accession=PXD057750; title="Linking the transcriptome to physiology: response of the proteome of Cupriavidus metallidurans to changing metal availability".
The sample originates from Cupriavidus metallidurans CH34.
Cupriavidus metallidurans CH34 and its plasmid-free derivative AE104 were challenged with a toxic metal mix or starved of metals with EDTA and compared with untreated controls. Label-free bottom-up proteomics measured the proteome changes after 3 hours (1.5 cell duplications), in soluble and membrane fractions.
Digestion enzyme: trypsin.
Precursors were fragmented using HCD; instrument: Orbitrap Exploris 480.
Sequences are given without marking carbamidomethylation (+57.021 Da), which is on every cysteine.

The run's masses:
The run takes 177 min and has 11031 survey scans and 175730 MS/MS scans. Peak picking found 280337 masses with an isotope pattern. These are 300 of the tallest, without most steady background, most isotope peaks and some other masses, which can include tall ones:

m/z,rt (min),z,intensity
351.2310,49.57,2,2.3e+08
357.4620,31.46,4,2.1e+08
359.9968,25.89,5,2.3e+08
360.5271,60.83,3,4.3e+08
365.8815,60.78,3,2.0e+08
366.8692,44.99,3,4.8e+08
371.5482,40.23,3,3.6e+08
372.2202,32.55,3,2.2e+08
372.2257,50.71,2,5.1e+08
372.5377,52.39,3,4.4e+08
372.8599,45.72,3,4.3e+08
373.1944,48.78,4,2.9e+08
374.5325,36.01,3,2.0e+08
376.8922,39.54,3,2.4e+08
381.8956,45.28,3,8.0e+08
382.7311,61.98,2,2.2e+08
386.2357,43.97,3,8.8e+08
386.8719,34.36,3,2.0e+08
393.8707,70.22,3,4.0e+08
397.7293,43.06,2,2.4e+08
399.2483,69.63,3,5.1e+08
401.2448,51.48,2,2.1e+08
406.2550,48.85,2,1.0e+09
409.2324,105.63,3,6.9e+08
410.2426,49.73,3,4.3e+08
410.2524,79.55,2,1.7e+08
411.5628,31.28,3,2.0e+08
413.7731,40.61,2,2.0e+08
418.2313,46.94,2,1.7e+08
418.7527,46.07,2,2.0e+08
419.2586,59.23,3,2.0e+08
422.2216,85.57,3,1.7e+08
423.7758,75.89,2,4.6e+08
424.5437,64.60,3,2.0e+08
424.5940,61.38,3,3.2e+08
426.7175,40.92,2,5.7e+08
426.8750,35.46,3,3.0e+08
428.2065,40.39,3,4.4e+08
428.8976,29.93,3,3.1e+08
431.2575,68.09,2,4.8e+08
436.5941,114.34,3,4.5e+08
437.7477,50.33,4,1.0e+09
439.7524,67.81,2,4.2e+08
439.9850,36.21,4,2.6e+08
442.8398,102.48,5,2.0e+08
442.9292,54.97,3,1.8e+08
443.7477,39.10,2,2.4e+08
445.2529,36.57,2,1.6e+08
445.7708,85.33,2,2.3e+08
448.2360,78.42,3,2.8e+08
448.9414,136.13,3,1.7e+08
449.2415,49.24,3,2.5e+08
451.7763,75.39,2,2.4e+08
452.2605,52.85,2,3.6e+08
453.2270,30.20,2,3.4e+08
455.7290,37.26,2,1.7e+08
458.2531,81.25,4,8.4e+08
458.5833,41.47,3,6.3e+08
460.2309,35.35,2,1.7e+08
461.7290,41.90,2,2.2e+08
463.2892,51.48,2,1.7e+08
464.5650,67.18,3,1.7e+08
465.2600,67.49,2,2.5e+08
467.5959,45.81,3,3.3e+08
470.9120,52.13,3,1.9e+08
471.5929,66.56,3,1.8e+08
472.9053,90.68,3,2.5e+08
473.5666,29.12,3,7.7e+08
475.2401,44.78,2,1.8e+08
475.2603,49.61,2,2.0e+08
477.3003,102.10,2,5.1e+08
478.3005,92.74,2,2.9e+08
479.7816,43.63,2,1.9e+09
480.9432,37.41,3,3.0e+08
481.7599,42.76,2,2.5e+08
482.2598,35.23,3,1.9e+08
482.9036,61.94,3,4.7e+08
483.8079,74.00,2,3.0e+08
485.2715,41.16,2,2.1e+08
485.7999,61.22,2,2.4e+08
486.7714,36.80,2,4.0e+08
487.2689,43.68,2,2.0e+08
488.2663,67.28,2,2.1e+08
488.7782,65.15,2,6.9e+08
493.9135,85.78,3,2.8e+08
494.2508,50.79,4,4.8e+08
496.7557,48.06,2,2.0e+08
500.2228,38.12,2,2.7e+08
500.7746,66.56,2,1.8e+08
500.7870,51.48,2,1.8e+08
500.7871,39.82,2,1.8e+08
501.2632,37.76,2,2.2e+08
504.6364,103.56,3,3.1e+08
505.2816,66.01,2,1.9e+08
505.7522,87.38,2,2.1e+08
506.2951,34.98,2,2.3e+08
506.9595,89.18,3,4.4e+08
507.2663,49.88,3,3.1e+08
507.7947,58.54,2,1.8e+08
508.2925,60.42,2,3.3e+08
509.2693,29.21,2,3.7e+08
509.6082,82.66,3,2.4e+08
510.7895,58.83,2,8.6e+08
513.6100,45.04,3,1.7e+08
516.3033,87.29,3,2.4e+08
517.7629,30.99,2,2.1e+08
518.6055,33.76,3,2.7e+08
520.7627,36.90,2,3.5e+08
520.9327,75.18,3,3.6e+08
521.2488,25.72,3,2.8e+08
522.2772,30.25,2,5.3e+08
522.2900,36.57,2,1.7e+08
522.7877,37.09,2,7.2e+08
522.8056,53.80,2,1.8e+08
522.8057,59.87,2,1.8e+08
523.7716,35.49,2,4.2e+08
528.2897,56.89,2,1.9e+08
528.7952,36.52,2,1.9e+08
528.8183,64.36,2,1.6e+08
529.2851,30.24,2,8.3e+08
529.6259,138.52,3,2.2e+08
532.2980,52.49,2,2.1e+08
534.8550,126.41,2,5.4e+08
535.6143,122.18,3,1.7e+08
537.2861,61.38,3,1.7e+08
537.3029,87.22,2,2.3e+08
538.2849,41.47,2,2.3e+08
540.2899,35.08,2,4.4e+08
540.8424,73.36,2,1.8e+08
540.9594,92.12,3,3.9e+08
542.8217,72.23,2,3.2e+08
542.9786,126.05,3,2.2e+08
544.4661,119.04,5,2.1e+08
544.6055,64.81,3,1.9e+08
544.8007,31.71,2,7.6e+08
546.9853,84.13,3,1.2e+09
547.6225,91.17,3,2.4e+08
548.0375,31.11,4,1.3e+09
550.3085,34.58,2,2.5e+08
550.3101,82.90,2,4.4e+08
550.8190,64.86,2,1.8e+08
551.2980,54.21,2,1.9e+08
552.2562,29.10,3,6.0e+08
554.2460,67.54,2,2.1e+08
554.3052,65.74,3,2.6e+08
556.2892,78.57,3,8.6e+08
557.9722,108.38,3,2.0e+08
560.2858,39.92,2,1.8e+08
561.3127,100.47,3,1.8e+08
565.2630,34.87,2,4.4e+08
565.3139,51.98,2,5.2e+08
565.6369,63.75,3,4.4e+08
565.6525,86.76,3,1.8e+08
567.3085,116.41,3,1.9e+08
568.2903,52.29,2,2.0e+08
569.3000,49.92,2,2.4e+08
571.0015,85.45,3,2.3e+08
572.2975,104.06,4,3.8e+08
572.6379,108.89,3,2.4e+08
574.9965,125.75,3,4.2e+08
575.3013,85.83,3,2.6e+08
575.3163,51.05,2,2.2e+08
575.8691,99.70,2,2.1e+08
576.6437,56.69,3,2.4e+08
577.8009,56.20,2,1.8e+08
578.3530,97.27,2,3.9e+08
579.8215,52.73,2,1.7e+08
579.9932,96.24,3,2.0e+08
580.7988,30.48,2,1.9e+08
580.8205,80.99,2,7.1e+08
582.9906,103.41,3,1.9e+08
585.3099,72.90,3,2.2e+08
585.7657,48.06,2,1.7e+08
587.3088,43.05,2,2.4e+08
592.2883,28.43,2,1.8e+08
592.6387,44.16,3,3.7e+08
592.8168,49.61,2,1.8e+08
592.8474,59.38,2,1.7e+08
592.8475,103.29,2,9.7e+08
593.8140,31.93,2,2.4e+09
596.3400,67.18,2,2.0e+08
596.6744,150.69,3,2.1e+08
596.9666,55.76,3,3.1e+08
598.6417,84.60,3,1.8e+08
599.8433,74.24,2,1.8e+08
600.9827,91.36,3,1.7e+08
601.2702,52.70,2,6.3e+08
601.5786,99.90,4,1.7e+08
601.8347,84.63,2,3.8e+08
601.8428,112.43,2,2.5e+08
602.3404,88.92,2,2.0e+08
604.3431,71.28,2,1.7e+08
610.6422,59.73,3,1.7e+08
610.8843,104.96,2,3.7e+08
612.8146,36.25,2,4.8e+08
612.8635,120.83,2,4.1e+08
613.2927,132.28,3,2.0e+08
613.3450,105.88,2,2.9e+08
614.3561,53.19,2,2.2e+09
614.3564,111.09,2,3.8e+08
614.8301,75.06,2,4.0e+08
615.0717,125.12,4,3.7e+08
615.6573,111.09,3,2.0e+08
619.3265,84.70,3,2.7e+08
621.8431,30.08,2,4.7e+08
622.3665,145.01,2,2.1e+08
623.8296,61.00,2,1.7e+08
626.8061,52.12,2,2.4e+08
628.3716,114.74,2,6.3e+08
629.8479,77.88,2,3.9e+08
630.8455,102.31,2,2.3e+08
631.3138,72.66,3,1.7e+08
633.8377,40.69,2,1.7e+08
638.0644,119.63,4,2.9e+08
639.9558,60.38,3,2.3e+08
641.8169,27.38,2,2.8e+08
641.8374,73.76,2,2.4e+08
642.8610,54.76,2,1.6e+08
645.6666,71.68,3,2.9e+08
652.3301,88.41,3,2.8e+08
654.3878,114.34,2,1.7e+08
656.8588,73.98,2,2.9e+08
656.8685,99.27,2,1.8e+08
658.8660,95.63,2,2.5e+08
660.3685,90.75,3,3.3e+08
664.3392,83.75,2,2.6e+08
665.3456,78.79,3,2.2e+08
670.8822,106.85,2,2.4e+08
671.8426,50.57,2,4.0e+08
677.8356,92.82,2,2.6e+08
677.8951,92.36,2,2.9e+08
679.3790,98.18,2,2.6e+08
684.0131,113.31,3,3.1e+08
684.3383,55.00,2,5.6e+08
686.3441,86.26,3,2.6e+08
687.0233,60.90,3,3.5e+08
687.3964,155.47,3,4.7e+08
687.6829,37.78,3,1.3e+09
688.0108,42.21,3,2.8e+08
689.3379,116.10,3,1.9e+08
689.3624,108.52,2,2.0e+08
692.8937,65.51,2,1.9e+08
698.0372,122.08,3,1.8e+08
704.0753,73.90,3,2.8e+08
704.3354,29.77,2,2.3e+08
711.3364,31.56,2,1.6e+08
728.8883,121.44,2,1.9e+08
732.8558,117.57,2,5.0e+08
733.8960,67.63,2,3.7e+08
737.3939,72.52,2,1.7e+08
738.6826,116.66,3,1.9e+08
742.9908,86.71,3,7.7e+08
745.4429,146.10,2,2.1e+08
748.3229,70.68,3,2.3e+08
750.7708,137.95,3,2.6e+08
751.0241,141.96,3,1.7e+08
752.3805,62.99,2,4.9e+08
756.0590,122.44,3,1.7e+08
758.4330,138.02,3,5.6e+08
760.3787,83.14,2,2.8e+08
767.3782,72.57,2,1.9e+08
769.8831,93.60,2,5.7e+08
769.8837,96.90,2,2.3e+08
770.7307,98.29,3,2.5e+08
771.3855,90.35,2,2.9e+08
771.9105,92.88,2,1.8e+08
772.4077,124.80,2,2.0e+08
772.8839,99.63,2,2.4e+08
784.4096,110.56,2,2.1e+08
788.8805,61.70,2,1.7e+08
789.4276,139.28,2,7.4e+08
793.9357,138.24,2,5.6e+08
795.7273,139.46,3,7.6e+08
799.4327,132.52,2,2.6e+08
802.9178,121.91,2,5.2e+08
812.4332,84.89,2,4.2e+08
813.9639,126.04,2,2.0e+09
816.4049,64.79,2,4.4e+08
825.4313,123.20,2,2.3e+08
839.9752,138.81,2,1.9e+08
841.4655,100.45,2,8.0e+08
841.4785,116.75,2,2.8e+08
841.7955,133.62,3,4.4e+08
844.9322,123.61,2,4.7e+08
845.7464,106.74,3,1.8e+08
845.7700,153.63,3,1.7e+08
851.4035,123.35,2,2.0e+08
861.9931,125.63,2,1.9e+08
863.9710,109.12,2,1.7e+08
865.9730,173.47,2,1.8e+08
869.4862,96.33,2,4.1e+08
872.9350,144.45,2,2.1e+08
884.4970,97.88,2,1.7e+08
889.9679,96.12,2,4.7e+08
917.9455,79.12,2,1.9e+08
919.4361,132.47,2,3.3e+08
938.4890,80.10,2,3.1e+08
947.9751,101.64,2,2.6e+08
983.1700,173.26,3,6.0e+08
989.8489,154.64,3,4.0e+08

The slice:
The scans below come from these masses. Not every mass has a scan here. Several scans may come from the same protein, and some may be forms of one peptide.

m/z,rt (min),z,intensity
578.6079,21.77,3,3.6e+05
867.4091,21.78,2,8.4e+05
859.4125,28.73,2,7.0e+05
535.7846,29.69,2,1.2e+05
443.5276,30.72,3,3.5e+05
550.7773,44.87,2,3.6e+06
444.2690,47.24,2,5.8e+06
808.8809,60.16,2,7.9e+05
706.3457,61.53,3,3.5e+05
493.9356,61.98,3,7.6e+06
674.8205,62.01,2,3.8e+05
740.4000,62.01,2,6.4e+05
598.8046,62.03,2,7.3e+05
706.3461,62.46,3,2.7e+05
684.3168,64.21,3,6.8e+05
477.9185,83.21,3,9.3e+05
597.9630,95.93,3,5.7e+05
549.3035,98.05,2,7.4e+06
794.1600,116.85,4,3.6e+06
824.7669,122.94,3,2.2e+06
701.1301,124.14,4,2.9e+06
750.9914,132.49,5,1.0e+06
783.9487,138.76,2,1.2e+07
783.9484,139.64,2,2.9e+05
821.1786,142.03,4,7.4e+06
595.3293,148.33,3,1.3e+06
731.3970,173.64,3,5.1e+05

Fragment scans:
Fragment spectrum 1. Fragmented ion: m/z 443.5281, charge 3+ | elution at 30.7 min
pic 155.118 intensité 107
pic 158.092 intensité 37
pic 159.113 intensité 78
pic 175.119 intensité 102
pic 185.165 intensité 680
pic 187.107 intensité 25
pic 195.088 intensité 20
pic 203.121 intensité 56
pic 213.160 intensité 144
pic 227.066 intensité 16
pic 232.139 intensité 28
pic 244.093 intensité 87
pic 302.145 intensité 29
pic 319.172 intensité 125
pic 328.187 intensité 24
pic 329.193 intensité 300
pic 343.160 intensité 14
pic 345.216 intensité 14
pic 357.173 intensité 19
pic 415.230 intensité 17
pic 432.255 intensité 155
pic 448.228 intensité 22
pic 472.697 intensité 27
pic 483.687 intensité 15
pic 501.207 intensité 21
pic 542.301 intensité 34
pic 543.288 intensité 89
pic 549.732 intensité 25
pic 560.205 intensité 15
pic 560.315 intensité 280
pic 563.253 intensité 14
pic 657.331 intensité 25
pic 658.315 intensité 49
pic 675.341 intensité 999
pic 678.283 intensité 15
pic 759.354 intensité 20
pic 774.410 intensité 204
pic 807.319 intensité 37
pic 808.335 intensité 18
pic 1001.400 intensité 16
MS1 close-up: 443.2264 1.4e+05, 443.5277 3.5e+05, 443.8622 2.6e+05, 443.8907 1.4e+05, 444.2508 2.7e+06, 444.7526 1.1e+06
Proposed sequence: VMPGHEDDWSR, 90%
Matched peaks: 158.092 [y1-NH3], 175.119 [y1], 203.121 [a2], 448.228 [y3], 472.697 [y7++], 501.207 [y8++], 549.732 [y9++], 563.253 [y4], 678.283 [y5], 807.319 [y6], 1001.400 [y8]
Probable co-eluting peptide: LVDQLSGR, charge 2, m/z 444.25; its peaks: 213.160 [b2], 232.139 [y2], 319.172 [y3], 328.187 [b3], 432.255 [y4], 560.315 [y5], 675.341 [y6], 774.410 [y7]

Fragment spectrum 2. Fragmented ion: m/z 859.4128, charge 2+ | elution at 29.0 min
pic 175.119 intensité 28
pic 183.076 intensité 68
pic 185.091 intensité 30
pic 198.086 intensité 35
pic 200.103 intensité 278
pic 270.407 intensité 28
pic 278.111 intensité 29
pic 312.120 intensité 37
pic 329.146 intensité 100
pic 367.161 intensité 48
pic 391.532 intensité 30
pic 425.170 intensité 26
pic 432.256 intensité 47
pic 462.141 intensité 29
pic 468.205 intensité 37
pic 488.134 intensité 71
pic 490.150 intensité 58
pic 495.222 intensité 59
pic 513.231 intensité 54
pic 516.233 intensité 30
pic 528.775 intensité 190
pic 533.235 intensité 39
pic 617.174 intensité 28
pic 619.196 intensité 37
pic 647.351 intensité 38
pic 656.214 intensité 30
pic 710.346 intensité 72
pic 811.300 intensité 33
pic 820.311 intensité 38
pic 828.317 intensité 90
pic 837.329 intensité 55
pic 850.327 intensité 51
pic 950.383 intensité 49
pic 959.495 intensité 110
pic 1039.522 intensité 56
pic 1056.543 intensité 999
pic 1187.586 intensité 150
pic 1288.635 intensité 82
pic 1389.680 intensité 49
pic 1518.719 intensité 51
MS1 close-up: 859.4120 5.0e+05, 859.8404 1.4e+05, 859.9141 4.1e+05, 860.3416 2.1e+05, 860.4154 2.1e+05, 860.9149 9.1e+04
Proposed sequence: AQETTMPPSQAQTTAR, 99%
Matched peaks: 175.119 [y1], 183.076 [b2-NH3], 185.091 [internal PS], 200.103 [b2], 312.120 [b3-NH3], 329.146 [b3], 513.231 [b5-H2O], 528.775 [y10++], 647.351 [y6], 959.495 [y9], 1039.522 [y10-NH3], 1056.543 [y10], 1187.586 [y11], 1288.635 [y12], 1389.680 [y13], 1518.719 [y14]

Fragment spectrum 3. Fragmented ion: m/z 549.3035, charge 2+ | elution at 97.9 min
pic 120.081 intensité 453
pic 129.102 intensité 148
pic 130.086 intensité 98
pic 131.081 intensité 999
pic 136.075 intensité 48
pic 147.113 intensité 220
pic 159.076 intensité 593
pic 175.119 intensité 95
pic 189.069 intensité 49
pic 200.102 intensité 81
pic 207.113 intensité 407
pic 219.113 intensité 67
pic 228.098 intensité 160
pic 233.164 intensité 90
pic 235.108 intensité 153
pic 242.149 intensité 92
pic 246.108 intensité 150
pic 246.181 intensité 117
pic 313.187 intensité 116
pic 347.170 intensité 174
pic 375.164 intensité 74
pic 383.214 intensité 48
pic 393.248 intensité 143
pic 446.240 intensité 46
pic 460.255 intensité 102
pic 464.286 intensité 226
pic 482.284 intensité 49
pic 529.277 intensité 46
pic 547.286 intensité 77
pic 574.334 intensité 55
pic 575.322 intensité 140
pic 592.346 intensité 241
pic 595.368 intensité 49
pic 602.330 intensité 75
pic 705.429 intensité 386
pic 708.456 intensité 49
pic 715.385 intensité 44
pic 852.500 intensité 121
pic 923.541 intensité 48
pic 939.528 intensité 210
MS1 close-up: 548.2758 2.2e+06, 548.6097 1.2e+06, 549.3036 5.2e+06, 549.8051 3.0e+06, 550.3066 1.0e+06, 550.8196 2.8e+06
Proposed sequence: SASFIQAFVK, 99%
Matched peaks: 120.081 [imm. F], 129.102 [y1-H2O], 130.086 [y1-NH3], 131.081 [a2], 147.113 [y1], 159.076 [b2], 200.102 [internal QA], 207.113 [internal SF-CO], 219.113 [internal AF], 228.098 [b3-H2O], 235.108 [internal SF], 242.149 [internal IQ], 246.108 [b3], 246.181 [y2], 313.187 [internal IQA], 347.170 [internal QAF], 375.164 [b4-H2O], 393.248 [y3], 446.240 [internal QAFV], 460.255 [internal FIQA], 464.286 [y4], 575.322 [y5-NH3], 592.346 [y5], 705.429 [y6], 852.500 [y7], 939.528 [y8]

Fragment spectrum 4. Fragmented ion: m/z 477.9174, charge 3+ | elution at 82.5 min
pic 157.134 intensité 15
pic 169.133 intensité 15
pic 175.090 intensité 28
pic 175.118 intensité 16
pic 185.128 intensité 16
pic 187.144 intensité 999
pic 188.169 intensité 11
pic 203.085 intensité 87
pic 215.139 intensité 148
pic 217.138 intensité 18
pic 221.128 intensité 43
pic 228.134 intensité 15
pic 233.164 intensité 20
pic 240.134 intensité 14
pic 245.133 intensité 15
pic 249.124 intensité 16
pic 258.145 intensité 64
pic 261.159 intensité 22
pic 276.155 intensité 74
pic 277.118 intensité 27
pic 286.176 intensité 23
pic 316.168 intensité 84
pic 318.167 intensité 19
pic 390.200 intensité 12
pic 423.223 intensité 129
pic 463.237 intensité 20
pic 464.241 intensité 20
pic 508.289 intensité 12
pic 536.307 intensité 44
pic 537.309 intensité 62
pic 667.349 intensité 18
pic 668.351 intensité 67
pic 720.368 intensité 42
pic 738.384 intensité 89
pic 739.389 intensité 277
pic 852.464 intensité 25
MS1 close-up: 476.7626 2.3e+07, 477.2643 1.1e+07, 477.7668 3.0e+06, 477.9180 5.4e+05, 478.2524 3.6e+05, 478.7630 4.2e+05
Proposed sequence: TFLNVHPDFVSR, 60%; another sequence or form, 40%
Matched peaks: 175.118 [y1], 221.128 [a2], 249.124 [b2], 508.289 [y4], 720.368 [y6]
Probable co-eluting peptide: TLAMIFEK, charge 2, m/z 476.76; its peaks: 215.139 [b2], 276.155 [y2], 286.176 [b3], 423.223 [y3], 536.307 [y4], 667.349 [y5], 738.384 [y6]

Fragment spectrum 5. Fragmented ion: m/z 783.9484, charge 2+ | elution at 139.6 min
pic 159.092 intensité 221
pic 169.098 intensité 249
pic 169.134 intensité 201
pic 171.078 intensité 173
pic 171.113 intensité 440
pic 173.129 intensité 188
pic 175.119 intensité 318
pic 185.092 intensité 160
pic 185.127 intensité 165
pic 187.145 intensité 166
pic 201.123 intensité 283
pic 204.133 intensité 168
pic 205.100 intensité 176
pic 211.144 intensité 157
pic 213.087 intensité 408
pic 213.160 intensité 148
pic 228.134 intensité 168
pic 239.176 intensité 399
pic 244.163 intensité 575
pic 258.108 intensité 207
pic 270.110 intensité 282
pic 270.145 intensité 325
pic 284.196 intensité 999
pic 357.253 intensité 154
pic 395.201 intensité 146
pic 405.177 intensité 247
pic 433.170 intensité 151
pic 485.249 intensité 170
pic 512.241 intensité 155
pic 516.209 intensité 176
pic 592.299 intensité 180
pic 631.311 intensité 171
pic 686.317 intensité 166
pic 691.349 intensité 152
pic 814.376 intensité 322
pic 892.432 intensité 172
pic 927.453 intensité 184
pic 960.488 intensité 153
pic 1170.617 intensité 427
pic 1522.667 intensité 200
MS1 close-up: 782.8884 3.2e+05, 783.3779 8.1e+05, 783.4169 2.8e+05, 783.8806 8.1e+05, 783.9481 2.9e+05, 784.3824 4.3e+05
Proposed sequence: IGLLPDSGGTWLLPK, 90%
Matched peaks: 159.092 [imm. W], 171.113 [b2], 244.163 [y2], 284.196 [b3], 357.253 [y3], 1170.617 [y11]

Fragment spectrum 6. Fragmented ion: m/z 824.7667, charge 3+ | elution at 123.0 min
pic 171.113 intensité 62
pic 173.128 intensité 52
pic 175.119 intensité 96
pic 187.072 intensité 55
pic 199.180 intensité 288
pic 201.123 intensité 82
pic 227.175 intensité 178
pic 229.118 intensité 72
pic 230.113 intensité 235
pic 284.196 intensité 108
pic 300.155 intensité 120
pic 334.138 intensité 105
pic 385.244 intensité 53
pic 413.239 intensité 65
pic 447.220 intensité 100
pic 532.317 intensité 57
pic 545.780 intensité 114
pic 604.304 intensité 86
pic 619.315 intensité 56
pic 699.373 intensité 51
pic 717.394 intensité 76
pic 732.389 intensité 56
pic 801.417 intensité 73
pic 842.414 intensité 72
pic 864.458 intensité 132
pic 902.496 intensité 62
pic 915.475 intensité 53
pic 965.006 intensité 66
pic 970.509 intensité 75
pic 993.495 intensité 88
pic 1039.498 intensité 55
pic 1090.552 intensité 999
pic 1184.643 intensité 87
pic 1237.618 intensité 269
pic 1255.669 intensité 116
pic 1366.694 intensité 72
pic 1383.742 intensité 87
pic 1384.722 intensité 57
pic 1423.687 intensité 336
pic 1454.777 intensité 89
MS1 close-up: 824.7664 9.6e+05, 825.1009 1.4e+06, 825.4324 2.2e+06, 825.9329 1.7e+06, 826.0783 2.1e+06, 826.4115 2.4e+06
Proposed sequence: TGAAGSVVDLFAQATLNHQTTLTR, 90%
Matched peaks: 175.119 [y1], 201.123 [internal DL-CO], 229.118 [internal DL], 230.113 [b3], 801.417 [y14++], 915.475 [y16++], 965.006 [y17++], 970.509 [y8], 1090.552 [b22-NH3++], 1184.643 [y10], 1255.669 [y11], 1366.694 [y12-NH3], 1383.742 [y12], 1454.777 [y13]

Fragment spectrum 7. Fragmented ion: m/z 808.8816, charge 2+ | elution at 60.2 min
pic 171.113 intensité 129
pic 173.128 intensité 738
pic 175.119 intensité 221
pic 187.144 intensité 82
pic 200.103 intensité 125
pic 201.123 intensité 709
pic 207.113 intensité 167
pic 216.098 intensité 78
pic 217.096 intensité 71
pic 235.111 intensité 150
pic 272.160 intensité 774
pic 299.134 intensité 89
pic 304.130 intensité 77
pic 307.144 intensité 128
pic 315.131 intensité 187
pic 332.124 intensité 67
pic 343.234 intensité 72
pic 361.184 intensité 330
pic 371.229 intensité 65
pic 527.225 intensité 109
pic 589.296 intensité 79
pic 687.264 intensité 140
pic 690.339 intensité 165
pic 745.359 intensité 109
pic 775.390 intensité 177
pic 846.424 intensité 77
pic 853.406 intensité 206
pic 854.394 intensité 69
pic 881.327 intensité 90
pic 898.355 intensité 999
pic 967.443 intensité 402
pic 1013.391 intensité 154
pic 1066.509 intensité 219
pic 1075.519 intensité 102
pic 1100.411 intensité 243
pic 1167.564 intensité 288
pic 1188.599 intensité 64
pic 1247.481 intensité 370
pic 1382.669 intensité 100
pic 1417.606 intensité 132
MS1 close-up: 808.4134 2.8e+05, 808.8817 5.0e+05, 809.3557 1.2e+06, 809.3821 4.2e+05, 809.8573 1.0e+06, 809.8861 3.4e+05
Proposed sequence: FSSQTVNYTLDGER, 99%
Matched peaks: 175.119 [y1], 207.113 [a2], 217.096 [b2-H2O], 235.111 [b2], 304.130 [b3-H2O], 361.184 [y3], 589.296 [y5], 690.339 [y6], 853.406 [y7], 967.443 [y8], 1066.509 [y9], 1167.564 [y10], 1382.669 [y12]
Probable co-eluting peptide: TVAVFSDPNCGYCK, charge 2, m/z 809.35; its peaks: 201.123 [b2], 272.160 [b3], 307.144 [y2], 371.229 [b4], 527.225 [y4], 898.355 [y7], 1100.411 [y9], 1247.481 [y10]

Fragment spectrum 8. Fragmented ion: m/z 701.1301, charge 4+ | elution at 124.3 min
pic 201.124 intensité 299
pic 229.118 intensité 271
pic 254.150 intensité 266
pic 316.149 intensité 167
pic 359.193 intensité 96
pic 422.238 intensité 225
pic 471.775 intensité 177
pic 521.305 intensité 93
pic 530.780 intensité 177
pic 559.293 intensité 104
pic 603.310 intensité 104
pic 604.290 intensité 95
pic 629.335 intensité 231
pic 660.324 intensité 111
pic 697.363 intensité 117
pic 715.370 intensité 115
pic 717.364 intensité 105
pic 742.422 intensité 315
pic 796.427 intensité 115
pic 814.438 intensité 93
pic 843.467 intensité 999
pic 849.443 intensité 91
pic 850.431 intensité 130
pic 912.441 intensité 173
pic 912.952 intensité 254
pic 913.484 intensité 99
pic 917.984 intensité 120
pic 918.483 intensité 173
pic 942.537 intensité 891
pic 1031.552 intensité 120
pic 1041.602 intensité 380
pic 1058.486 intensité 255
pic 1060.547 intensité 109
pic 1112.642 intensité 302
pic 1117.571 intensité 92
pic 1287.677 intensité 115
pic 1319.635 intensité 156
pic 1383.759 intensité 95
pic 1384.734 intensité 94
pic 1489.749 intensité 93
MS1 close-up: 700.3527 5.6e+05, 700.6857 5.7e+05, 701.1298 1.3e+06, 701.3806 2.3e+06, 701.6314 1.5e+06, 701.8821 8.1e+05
Proposed sequence: ASLDSGPILLHWQGDVAVVTLNRPDK, 90%
Matched peaks: 201.124 [internal SL], 229.118 [internal LD], 254.150 [b3-H2O], 316.149 [internal SLD], 359.193 [y3], 422.238 [y7++], 471.775 [y8++], 521.305 [y9++], 629.335 [y5], 742.422 [y6], 843.467 [y7], 917.984 [y16++], 918.483 [y16++ M+1], 942.537 [y8], 1041.602 [y9], 1112.642 [y10], 1383.759 [y13]

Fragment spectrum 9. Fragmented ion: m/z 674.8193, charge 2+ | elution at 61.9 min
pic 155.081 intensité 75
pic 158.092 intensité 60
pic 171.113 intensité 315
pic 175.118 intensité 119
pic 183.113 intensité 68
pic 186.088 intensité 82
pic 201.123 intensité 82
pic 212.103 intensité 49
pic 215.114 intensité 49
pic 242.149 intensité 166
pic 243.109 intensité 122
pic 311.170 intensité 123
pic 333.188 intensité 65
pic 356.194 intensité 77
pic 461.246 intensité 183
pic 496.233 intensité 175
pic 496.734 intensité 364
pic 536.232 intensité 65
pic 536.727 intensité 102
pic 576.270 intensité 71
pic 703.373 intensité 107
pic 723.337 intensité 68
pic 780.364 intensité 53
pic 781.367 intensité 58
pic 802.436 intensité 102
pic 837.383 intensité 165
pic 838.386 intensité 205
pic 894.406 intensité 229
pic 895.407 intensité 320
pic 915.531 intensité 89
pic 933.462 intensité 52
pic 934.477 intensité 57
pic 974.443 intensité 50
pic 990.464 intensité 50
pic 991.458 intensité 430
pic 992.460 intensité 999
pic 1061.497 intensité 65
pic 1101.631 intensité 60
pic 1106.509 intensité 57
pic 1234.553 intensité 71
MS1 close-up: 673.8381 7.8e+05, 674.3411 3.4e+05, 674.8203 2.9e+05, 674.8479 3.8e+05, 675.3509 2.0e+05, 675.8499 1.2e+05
Proposed sequence: GVMADECGQLLR, 90%
Matched peaks: 158.092 [y1-NH3], 175.118 [y1], 990.464 [y8], 1061.497 [y9]

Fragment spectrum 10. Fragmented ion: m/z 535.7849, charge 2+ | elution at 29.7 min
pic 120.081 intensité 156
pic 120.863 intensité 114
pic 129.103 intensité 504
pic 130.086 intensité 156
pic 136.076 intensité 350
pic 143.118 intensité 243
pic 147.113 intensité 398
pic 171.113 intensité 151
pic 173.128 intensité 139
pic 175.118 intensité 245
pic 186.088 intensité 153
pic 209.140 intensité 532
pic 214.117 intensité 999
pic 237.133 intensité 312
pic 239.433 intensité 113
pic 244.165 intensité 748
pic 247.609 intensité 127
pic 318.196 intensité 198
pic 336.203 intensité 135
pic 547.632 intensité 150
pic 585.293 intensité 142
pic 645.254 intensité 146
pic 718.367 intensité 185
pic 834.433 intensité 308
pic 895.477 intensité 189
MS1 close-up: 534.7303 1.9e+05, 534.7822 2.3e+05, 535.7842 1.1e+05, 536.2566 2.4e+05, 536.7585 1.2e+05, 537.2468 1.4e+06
Proposed sequence: HVVFGATDPK, 80%; another sequence or form, 20%
Matched peaks: 120.081 [imm. F], 129.103 [y1-H2O], 130.086 [y1-NH3], 147.113 [y1], 209.140 [a2], 237.133 [b2], 244.165 [y2], 318.196 [b3-H2O], 336.203 [b3], 834.433 [y8]

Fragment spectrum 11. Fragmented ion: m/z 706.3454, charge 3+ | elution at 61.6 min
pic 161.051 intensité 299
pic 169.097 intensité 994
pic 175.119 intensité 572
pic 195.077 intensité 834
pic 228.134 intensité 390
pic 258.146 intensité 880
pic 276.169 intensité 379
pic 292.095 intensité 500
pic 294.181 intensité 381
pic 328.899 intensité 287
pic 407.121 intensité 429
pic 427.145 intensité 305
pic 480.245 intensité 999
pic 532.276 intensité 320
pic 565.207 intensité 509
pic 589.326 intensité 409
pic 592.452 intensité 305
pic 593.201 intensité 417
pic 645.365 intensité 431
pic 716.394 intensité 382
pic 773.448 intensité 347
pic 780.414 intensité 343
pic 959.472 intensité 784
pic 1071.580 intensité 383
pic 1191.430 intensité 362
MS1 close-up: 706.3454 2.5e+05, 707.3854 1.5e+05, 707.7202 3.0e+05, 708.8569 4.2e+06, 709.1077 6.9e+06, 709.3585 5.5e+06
Proposed sequence: QAIHASATNTYDAQLDLER, 90%
Matched peaks: 175.119 [y1], 480.245 [y8++], 532.276 [y4], 645.365 [y5], 780.414 [b8], 959.472 [y8]

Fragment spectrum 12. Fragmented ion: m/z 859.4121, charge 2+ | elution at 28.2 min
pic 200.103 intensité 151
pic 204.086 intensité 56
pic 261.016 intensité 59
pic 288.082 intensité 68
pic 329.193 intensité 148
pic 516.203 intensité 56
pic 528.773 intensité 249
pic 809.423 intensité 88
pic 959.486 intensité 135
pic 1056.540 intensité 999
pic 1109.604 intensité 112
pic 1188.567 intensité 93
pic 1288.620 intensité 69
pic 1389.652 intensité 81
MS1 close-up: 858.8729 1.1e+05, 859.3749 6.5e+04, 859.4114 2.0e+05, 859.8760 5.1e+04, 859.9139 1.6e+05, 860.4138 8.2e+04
The same precursor as scan 2. The peaks in common include scan 2's b2, y9, y10, y10++ and y12.
Proposed sequence: AQETTMPPSQAQTTAR, 90%
Matched peaks: 200.103 [b2], 329.193 [y3-H2O], 528.773 [y10++], 959.486 [y9], 1056.540 [y10], 1288.620 [y12]

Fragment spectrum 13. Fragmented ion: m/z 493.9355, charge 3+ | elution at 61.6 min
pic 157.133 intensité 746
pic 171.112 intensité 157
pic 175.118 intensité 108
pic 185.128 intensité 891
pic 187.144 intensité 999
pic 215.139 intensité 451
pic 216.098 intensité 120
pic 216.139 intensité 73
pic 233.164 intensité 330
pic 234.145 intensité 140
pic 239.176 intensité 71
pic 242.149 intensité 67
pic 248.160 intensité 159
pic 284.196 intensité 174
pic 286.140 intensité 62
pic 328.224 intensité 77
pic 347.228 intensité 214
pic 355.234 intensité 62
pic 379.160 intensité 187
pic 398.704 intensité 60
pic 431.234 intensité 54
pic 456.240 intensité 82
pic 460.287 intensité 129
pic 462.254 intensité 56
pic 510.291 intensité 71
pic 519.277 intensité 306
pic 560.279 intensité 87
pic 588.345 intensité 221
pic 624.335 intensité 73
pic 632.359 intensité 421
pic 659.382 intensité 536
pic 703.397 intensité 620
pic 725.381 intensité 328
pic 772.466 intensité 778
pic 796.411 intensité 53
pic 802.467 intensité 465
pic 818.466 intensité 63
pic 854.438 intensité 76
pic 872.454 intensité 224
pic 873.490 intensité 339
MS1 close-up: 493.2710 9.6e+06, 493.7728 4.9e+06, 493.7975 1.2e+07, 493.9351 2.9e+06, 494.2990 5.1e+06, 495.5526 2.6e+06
Proposed sequence: ALVTALDHVEAGGAR, 90%
Matched peaks: 157.133 [a2], 175.118 [y1], 185.128 [b2], 284.196 [b3], 398.704 [y8++], 431.234 [y5], 560.279 [y6], 796.411 [y8]
Probable co-eluting peptide: IAVAIGDVTK, charge 2, m/z 493.80; its peaks: 248.160 [y2], 347.228 [y3], 355.234 [b4], 462.254 [y4], 519.277 [y5], 632.359 [y6], 703.397 [y7], 802.467 [y8]

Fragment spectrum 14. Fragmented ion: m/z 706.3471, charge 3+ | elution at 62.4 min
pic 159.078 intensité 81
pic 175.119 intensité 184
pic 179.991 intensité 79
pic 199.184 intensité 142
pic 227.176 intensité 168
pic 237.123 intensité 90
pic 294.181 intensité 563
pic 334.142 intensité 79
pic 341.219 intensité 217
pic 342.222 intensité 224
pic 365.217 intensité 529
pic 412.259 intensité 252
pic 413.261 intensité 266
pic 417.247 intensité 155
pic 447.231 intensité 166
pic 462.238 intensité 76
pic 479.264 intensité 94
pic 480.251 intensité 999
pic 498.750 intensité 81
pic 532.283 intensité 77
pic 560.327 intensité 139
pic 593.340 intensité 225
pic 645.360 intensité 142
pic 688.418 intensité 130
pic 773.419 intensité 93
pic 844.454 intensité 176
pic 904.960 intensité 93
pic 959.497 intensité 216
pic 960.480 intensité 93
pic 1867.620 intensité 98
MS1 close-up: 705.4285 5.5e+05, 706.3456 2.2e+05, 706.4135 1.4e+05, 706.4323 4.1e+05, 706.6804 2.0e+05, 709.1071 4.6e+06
Same precursor as scan 11. The peaks in common include that scan's y1, y4, y5 and y8++.
Proposed sequence: QAIHASATNTYDAQLDLER, 90%
Matched peaks: 175.119 [y1], 417.247 [y3], 480.251 [y8++], 532.283 [y4], 645.360 [y5], 773.419 [y6], 844.454 [y7], 959.497 [y8]

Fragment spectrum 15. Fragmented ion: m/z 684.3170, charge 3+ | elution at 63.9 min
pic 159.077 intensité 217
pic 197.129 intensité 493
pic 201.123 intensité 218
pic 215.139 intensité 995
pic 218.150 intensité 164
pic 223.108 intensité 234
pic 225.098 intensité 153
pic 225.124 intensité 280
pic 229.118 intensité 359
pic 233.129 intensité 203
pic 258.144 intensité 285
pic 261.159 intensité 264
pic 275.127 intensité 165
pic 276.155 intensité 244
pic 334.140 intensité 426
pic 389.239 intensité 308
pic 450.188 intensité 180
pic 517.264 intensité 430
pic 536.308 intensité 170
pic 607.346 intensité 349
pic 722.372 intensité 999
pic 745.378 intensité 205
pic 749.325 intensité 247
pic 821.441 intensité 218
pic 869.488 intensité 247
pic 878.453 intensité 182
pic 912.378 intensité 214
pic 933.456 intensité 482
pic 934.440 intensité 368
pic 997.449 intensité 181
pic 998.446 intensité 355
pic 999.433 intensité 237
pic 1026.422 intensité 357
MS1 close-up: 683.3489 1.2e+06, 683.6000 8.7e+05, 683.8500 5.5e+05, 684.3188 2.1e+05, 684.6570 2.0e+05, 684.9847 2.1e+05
Proposed sequence: ELGQSHDYNEGVN(deam)AFLEK, 90%
Matched peaks: 215.139 [a2], 225.098 [internal SH], 225.124 [b2-H2O], 258.144 [y2-H2O], 261.159 [internal FL], 276.155 [y2], 334.140 [internal N(deam)AF], 389.239 [y3], 536.308 [y4], 607.346 [y5], 722.372 [y6], 749.325 [b7-H2O], 821.441 [y7], 878.453 [y8], 912.378 [b8-H2O], 1026.422 [b9-H2O]

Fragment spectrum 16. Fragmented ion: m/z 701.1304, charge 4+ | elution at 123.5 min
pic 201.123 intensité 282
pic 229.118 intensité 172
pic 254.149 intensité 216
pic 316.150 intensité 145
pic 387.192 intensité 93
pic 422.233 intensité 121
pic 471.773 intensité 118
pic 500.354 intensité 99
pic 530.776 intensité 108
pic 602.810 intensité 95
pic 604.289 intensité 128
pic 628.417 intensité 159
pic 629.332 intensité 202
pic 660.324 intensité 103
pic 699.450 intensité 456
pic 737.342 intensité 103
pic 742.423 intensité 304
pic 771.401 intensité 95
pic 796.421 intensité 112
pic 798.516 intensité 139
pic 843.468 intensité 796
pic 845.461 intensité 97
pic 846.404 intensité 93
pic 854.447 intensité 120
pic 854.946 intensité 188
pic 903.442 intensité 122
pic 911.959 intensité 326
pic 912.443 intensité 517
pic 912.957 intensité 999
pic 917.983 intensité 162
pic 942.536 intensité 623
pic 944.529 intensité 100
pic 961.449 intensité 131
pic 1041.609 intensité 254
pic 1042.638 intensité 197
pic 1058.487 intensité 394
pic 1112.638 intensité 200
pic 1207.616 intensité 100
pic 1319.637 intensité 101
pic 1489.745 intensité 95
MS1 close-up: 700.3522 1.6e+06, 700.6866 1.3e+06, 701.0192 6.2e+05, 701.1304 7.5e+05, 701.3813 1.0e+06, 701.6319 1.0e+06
Same precursor as scan 8. Recurring here: scan 8's y6, y7, y7++, y8, y8++, y9, y10 and y16++.
Proposed sequence: ASLDSGPILLHWQGDVAVVTLNRPDK, 90%
Matched peaks: 254.149 [b3-H2O], 316.150 [internal SLD], 387.192 [b4], 422.233 [y7++], 471.773 [y8++], 629.332 [y5], 742.423 [y6], 843.468 [y7], 854.447 [b9], 917.983 [y16++], 942.536 [y8], 1041.609 [y9], 1112.638 [y10]

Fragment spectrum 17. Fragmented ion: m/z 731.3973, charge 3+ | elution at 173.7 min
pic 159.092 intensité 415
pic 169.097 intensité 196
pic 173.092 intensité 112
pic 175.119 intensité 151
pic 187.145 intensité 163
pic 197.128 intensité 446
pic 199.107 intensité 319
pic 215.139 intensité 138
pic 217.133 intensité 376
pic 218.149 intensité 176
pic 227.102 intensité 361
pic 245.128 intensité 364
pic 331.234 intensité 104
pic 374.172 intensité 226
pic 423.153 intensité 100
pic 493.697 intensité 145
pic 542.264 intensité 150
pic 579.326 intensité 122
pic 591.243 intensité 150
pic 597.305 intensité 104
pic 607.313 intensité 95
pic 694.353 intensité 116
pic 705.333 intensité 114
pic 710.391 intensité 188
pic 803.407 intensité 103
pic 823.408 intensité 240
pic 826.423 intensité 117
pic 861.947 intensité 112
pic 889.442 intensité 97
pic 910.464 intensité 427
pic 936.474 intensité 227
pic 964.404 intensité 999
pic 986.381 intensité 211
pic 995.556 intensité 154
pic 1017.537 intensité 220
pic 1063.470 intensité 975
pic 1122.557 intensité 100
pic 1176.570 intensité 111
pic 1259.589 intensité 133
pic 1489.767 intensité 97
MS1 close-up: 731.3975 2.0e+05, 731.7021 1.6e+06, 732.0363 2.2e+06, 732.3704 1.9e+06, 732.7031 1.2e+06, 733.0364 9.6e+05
Proposed sequence: TLFQLAPVSLWLEDFSAVR, 90%
Matched peaks: 159.092 [imm. W], 175.119 [y1], 187.145 [a2], 197.128 [b2-H2O], 215.139 [b2], 579.326 [y5], 694.353 [y6], 936.474 [y8], 1122.557 [y9]

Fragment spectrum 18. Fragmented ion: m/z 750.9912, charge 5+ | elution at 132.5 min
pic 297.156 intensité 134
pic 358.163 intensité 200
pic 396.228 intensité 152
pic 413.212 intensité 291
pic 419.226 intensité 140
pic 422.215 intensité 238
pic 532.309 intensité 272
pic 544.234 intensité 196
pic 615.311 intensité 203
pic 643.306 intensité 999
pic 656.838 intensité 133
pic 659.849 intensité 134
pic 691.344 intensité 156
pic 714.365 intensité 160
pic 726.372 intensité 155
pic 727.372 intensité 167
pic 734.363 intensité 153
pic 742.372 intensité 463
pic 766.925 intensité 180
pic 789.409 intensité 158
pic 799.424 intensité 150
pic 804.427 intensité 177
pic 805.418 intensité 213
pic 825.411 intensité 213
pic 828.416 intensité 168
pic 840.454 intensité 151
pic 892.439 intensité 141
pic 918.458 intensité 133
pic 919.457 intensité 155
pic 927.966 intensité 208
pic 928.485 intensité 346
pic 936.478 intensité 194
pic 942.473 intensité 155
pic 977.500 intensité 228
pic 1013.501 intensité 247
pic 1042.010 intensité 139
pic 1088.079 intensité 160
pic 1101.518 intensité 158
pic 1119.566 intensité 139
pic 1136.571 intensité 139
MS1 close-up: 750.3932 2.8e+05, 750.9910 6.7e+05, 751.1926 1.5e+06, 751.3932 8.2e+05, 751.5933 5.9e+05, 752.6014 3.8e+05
Proposed sequence: unknown

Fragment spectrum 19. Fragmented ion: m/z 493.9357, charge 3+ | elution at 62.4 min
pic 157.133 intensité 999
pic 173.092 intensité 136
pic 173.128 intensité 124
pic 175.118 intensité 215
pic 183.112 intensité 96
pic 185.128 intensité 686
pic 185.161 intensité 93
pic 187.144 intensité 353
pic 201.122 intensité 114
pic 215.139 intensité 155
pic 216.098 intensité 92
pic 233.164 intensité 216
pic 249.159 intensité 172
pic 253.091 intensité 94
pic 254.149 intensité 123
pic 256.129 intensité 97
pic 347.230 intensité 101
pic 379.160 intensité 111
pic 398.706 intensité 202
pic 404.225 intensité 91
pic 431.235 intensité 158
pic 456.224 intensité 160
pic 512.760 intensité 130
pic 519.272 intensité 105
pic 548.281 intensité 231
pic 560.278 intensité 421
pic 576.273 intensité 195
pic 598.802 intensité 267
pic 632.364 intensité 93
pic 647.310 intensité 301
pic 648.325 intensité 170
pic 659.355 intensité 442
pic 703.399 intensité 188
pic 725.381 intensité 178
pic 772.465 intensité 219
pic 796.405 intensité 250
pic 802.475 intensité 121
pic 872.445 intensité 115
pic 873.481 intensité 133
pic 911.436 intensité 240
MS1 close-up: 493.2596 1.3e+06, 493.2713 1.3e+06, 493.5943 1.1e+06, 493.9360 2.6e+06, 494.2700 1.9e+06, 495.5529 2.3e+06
The same precursor as scan 13. The peaks in common include that scan's b2, y1, y5, y6, y8 and y8++.
Proposed sequence: ALVTALDHVEAGGAR, 99%
Matched peaks: 157.133 [a2], 173.092 [internal TA], 173.128 [internal VT-CO], 175.118 [y1], 183.112 [internal VT-H2O], 185.128 [b2], 201.122 [internal VT], 253.091 [internal DH], 398.706 [y8++], 431.235 [y5], 456.224 [y9++], 512.760 [y10++], 548.281 [y11++], 560.278 [y6], 598.802 [y12++], 796.405 [y8], 911.436 [y9]

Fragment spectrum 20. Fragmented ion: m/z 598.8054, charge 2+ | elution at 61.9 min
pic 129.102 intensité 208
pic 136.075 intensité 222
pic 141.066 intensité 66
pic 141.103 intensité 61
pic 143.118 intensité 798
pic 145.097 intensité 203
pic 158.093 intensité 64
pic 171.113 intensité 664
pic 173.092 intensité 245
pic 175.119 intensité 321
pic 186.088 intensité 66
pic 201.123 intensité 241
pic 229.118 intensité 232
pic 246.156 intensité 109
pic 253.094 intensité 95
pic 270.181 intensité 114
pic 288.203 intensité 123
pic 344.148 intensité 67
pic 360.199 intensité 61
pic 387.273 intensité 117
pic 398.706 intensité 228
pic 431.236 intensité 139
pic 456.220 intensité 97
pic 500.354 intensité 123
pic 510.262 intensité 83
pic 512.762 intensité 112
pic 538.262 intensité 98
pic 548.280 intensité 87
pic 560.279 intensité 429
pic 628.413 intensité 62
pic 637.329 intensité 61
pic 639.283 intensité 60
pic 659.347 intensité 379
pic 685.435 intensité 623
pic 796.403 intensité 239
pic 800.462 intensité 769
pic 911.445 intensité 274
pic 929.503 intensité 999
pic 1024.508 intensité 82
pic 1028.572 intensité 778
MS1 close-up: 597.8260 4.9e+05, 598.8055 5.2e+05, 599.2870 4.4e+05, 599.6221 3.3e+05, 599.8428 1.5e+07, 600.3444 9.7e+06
Against scan 13, this peptide measures about 283.19 Da lighter. Recurring here: that scan's y1, y5, y6, y8 and y8++.
Proposed sequence: TALDHVEAGGAR, 99%
Matched peaks: 145.097 [a2], 158.093 [y1-NH3], 173.092 [b2], 175.119 [y1], 186.088 [internal AGG], 246.156 [y2], 360.199 [y4], 398.706 [y8++], 431.236 [y5], 456.220 [y9++], 512.762 [y10++], 538.262 [b5], 548.280 [y11++], 560.279 [y6], 637.329 [b6], 659.347 [y7], 796.403 [y8], 1024.508 [y10]

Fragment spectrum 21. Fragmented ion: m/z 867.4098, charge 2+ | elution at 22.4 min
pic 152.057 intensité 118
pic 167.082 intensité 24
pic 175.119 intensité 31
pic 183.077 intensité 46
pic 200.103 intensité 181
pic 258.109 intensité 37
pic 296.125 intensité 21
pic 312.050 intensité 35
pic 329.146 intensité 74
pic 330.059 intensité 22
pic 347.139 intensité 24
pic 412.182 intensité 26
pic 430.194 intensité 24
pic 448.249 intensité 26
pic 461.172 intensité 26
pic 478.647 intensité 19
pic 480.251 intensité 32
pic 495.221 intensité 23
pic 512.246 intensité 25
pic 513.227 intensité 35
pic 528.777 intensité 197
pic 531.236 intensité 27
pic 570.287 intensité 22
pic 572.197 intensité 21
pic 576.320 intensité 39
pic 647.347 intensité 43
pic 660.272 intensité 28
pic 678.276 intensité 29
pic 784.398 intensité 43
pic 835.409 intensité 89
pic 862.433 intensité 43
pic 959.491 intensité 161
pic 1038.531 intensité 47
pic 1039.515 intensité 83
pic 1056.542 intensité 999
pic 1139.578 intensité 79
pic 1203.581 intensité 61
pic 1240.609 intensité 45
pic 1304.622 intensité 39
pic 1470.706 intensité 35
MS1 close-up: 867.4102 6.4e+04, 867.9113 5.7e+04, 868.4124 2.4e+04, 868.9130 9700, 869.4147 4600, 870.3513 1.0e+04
Relative to scan 2, this peptide measures about 15.99 Da heavier. Shared peaks include that scan's b2, b3, y1, y6, y9, y10 and y10++. Moved by the same mass: scan 2's y11 to 1203.581, y12 to 1304.622.
Proposed sequence: AQETTM(ox)PPSQAQTTAR, 99%
Matched peaks: 175.119 [y1], 183.077 [b2-NH3], 200.103 [b2], 258.109 [internal QE], 329.146 [b3], 412.182 [b4-H2O], 430.194 [b4], 448.249 [y4], 480.251 [y9++], 512.246 [internal PSQAQ], 513.227 [b5-H2O], 528.777 [y10++], 531.236 [b5], 647.347 [y6], 660.272 [b6-H2O], 678.276 [b6], 835.409 [parent-CH4SO++], 862.433 [y8], 959.491 [y9], 1038.531 [y10-H2O], 1039.515 [y10-NH3], 1056.542 [y10], 1139.578 [y11-CH4SO], 1203.581 [y11], 1304.622 [y12]

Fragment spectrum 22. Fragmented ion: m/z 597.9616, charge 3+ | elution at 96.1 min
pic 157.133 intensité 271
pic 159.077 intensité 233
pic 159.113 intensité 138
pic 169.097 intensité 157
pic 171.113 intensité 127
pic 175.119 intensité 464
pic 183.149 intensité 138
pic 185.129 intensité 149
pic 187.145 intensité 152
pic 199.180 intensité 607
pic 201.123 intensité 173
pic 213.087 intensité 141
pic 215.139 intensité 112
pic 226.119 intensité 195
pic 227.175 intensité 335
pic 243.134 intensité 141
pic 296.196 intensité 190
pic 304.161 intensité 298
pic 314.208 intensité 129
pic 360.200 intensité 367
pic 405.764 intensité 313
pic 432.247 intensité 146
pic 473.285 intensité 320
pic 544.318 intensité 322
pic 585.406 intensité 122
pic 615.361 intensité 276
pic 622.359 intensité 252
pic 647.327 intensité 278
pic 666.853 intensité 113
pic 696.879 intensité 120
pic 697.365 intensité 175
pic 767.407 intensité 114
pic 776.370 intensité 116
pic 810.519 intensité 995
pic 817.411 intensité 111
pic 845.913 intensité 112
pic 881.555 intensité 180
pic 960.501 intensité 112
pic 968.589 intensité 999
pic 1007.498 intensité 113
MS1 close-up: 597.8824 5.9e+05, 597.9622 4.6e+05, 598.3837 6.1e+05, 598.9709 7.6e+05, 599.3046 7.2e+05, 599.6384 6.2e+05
Proposed sequence: TGGDEFMVLLPGRDER, 90%
Matched peaks: 159.077 [b2], 175.119 [y1], 304.161 [y2], 666.853 [y11++], 817.411 [y14++], 845.913 [y15++]
Probable co-eluting peptide: IKLEVVSLDDKYAPAEAAINAR, charge 4, m/z 597.33; its peaks: 360.200 [y3], 473.285 [y4], 544.318 [y5], 615.361 [y6]

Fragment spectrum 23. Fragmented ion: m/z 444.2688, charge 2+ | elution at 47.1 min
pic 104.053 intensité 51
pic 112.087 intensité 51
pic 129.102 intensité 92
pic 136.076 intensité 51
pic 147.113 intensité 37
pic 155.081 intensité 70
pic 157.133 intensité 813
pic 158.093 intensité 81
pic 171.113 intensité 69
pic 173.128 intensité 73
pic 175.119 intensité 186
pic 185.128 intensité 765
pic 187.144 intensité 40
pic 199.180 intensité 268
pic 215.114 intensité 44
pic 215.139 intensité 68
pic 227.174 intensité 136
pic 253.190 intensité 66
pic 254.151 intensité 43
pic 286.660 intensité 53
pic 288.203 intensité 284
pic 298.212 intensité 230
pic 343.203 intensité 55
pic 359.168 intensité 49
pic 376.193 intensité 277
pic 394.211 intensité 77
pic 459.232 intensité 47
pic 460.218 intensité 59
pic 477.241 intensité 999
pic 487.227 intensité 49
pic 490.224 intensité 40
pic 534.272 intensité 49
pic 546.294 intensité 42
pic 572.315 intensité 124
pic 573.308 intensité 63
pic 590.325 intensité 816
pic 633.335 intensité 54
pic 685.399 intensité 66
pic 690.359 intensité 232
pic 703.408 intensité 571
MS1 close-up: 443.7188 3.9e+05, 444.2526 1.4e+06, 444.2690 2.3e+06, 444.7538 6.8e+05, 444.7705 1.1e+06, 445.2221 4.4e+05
Proposed sequence: ALLLTGSGR, 95%
Matched peaks: 112.087 [imm. R-NH3], 157.133 [a2], 158.093 [y1-NH3], 175.119 [y1], 185.128 [b2], 187.144 [internal LT-CO], 199.180 [internal LL-CO], 215.114 [y2-NH3], 215.139 [internal LT], 227.174 [internal LL], 286.660 [y6-H2O++], 298.212 [b3], 343.203 [y7-H2O++], 359.168 [y4-NH3], 376.193 [y4], 459.232 [y5-H2O], 460.218 [y5-NH3], 477.241 [y5], 572.315 [y6-H2O], 590.325 [y6], 685.399 [y7-H2O], 703.408 [y7]

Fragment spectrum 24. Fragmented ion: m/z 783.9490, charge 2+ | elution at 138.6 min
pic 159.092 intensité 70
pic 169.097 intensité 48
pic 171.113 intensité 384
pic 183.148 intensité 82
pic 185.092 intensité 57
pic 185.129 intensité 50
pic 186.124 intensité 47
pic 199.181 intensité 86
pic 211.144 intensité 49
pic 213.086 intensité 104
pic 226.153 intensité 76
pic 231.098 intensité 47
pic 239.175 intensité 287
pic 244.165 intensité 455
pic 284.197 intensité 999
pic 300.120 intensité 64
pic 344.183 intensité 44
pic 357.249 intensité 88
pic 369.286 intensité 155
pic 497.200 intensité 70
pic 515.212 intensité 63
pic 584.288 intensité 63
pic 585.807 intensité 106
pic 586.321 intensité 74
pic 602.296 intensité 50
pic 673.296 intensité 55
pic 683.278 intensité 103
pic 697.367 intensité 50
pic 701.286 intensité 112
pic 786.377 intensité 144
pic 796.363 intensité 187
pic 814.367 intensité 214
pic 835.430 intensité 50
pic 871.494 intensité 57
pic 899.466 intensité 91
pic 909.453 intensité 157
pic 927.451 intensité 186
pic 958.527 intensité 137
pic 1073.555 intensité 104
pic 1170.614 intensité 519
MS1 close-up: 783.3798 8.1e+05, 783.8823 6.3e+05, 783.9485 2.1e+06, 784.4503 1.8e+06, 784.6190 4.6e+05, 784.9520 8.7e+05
The same precursor as scan 5. Recurring here: that scan's b2, b3, y2, y3 and y11.
Proposed sequence: IGLLPDSGGTWLLPK, 99%
Matched peaks: 159.092 [imm. W], 171.113 [b2], 183.148 [internal LP-CO], 185.092 [internal PD-CO], 211.144 [internal LP], 213.086 [internal PD], 226.153 [y2-H2O], 244.165 [y2], 284.197 [b3], 300.120 [internal PDS], 357.249 [y3], 515.212 [internal PDSGGT], 585.807 [y11++], 958.527 [y9], 1073.555 [y10], 1170.614 [y11]

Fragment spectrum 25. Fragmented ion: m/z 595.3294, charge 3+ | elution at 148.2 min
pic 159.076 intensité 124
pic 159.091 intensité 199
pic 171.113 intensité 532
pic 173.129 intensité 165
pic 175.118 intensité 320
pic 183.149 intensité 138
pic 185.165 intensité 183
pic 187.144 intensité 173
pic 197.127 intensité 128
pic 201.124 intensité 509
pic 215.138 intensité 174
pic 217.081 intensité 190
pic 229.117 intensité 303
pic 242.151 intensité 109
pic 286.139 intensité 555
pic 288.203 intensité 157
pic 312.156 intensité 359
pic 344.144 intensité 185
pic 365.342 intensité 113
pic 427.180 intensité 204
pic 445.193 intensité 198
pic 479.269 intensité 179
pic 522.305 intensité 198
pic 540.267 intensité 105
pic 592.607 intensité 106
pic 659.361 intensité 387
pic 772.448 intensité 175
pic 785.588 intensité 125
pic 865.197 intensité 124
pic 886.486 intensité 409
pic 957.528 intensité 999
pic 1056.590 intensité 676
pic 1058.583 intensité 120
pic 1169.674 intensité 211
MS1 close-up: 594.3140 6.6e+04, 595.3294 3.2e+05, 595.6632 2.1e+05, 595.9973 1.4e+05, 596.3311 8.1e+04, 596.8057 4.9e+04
Proposed sequence: AVDLDTLVANLHTVFR, 99%
Matched peaks: 171.113 [b2], 173.129 [internal TV-CO], 175.118 [y1], 187.144 [internal TL-CO], 197.127 [internal TL-H2O], 201.124 [internal TV], 215.138 [internal TL], 217.081 [internal DT], 229.117 [internal DL], 286.139 [b3], 344.144 [internal DLD], 445.193 [internal DLDT], 479.269 [y8++], 522.305 [y4], 659.361 [y5], 772.448 [y6], 886.486 [y7], 957.528 [y8], 1056.590 [y9], 1169.674 [y10]

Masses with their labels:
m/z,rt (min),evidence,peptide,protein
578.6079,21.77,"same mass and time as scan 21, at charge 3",AQETTM(ox)PPSQAQTTAR,paaG
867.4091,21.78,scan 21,AQETTM(ox)PPSQAQTTAR,paaG
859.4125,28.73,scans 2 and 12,AQETTMPPSQAQTTAR,paaG
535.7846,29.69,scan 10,HVVFGATDPK (uncertain),"tadA, if the peptide is right"
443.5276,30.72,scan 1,VMPGHEDDWSR,GGDEF family protein (Q1LQ23)
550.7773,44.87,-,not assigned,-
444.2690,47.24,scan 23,ALLLTGSGR,paaG
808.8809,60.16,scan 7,FSSQTVNYTLDGER,GGDEF family protein (Q1LQ23)
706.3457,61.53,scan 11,QAIHASATNTYDAQLDLER,paaG
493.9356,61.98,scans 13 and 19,ALVTALDHVEAGGAR,paaG
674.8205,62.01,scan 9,GVMADECGQLLR,tadA
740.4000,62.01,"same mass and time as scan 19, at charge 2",ALVTALDHVEAGGAR,paaG
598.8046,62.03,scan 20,TALDHVEAGGAR,paaG
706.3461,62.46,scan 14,QAIHASATNTYDAQLDLER,paaG
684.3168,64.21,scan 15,ELGQSHDYNEGVN(deam)AFLEK,paaG
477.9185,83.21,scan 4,TFLNVHPDFVSR (uncertain),"GGDEF family protein (Q1LQ23), if the peptide is right"
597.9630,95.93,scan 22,TGGDEFMVLLPGRDER,GGDEF family protein (Q1LQ23)
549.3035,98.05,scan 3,SASFIQAFVK,paaG
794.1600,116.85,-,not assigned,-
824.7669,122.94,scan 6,TGAAGSVVDLFAQATLNHQTTLTR,tadA
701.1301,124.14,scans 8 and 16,ASLDSGPILLHWQGDVAVVTLNRPDK,paaG
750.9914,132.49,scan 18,not assigned,-
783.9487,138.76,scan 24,IGLLPDSGGTWLLPK,paaG
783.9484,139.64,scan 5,IGLLPDSGGTWLLPK,paaG
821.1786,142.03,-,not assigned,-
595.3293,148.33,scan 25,AVDLDTLVANLHTVFR,GGDEF family protein (Q1LQ23)
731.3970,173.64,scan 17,TLFQLAPVSLWLEDFSAVR,GGDEF family protein (Q1LQ23)

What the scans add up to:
- Scans 1, 7, 17, 22 and 25: 5 peptides of GGDEF family protein (Rmet_0867, Q1LQ23). These scans cover residues 16-34, 81-96, 117-130, 139-149 and 406-421 of its 492 residues. Scan 4 may belong here too.
- Scans 2, 3, 5, 8, 11, 12, 13, 14, 15, 16, 19, 20, 21, 23 and 24: 9 peptides of Acyl-CoA hydratase (paaG, Q1LIJ1). These scans cover residues 2-43, 54-77, 147-171, 232-250 and 255-272 of its 280 residues.
- Scans 6 and 9: 2 peptides of tRNA-specific adenosine deaminase (tadA, Q1LN20). These scans cover residues 117-152 of its 189 residues. Scan 10 may belong here too.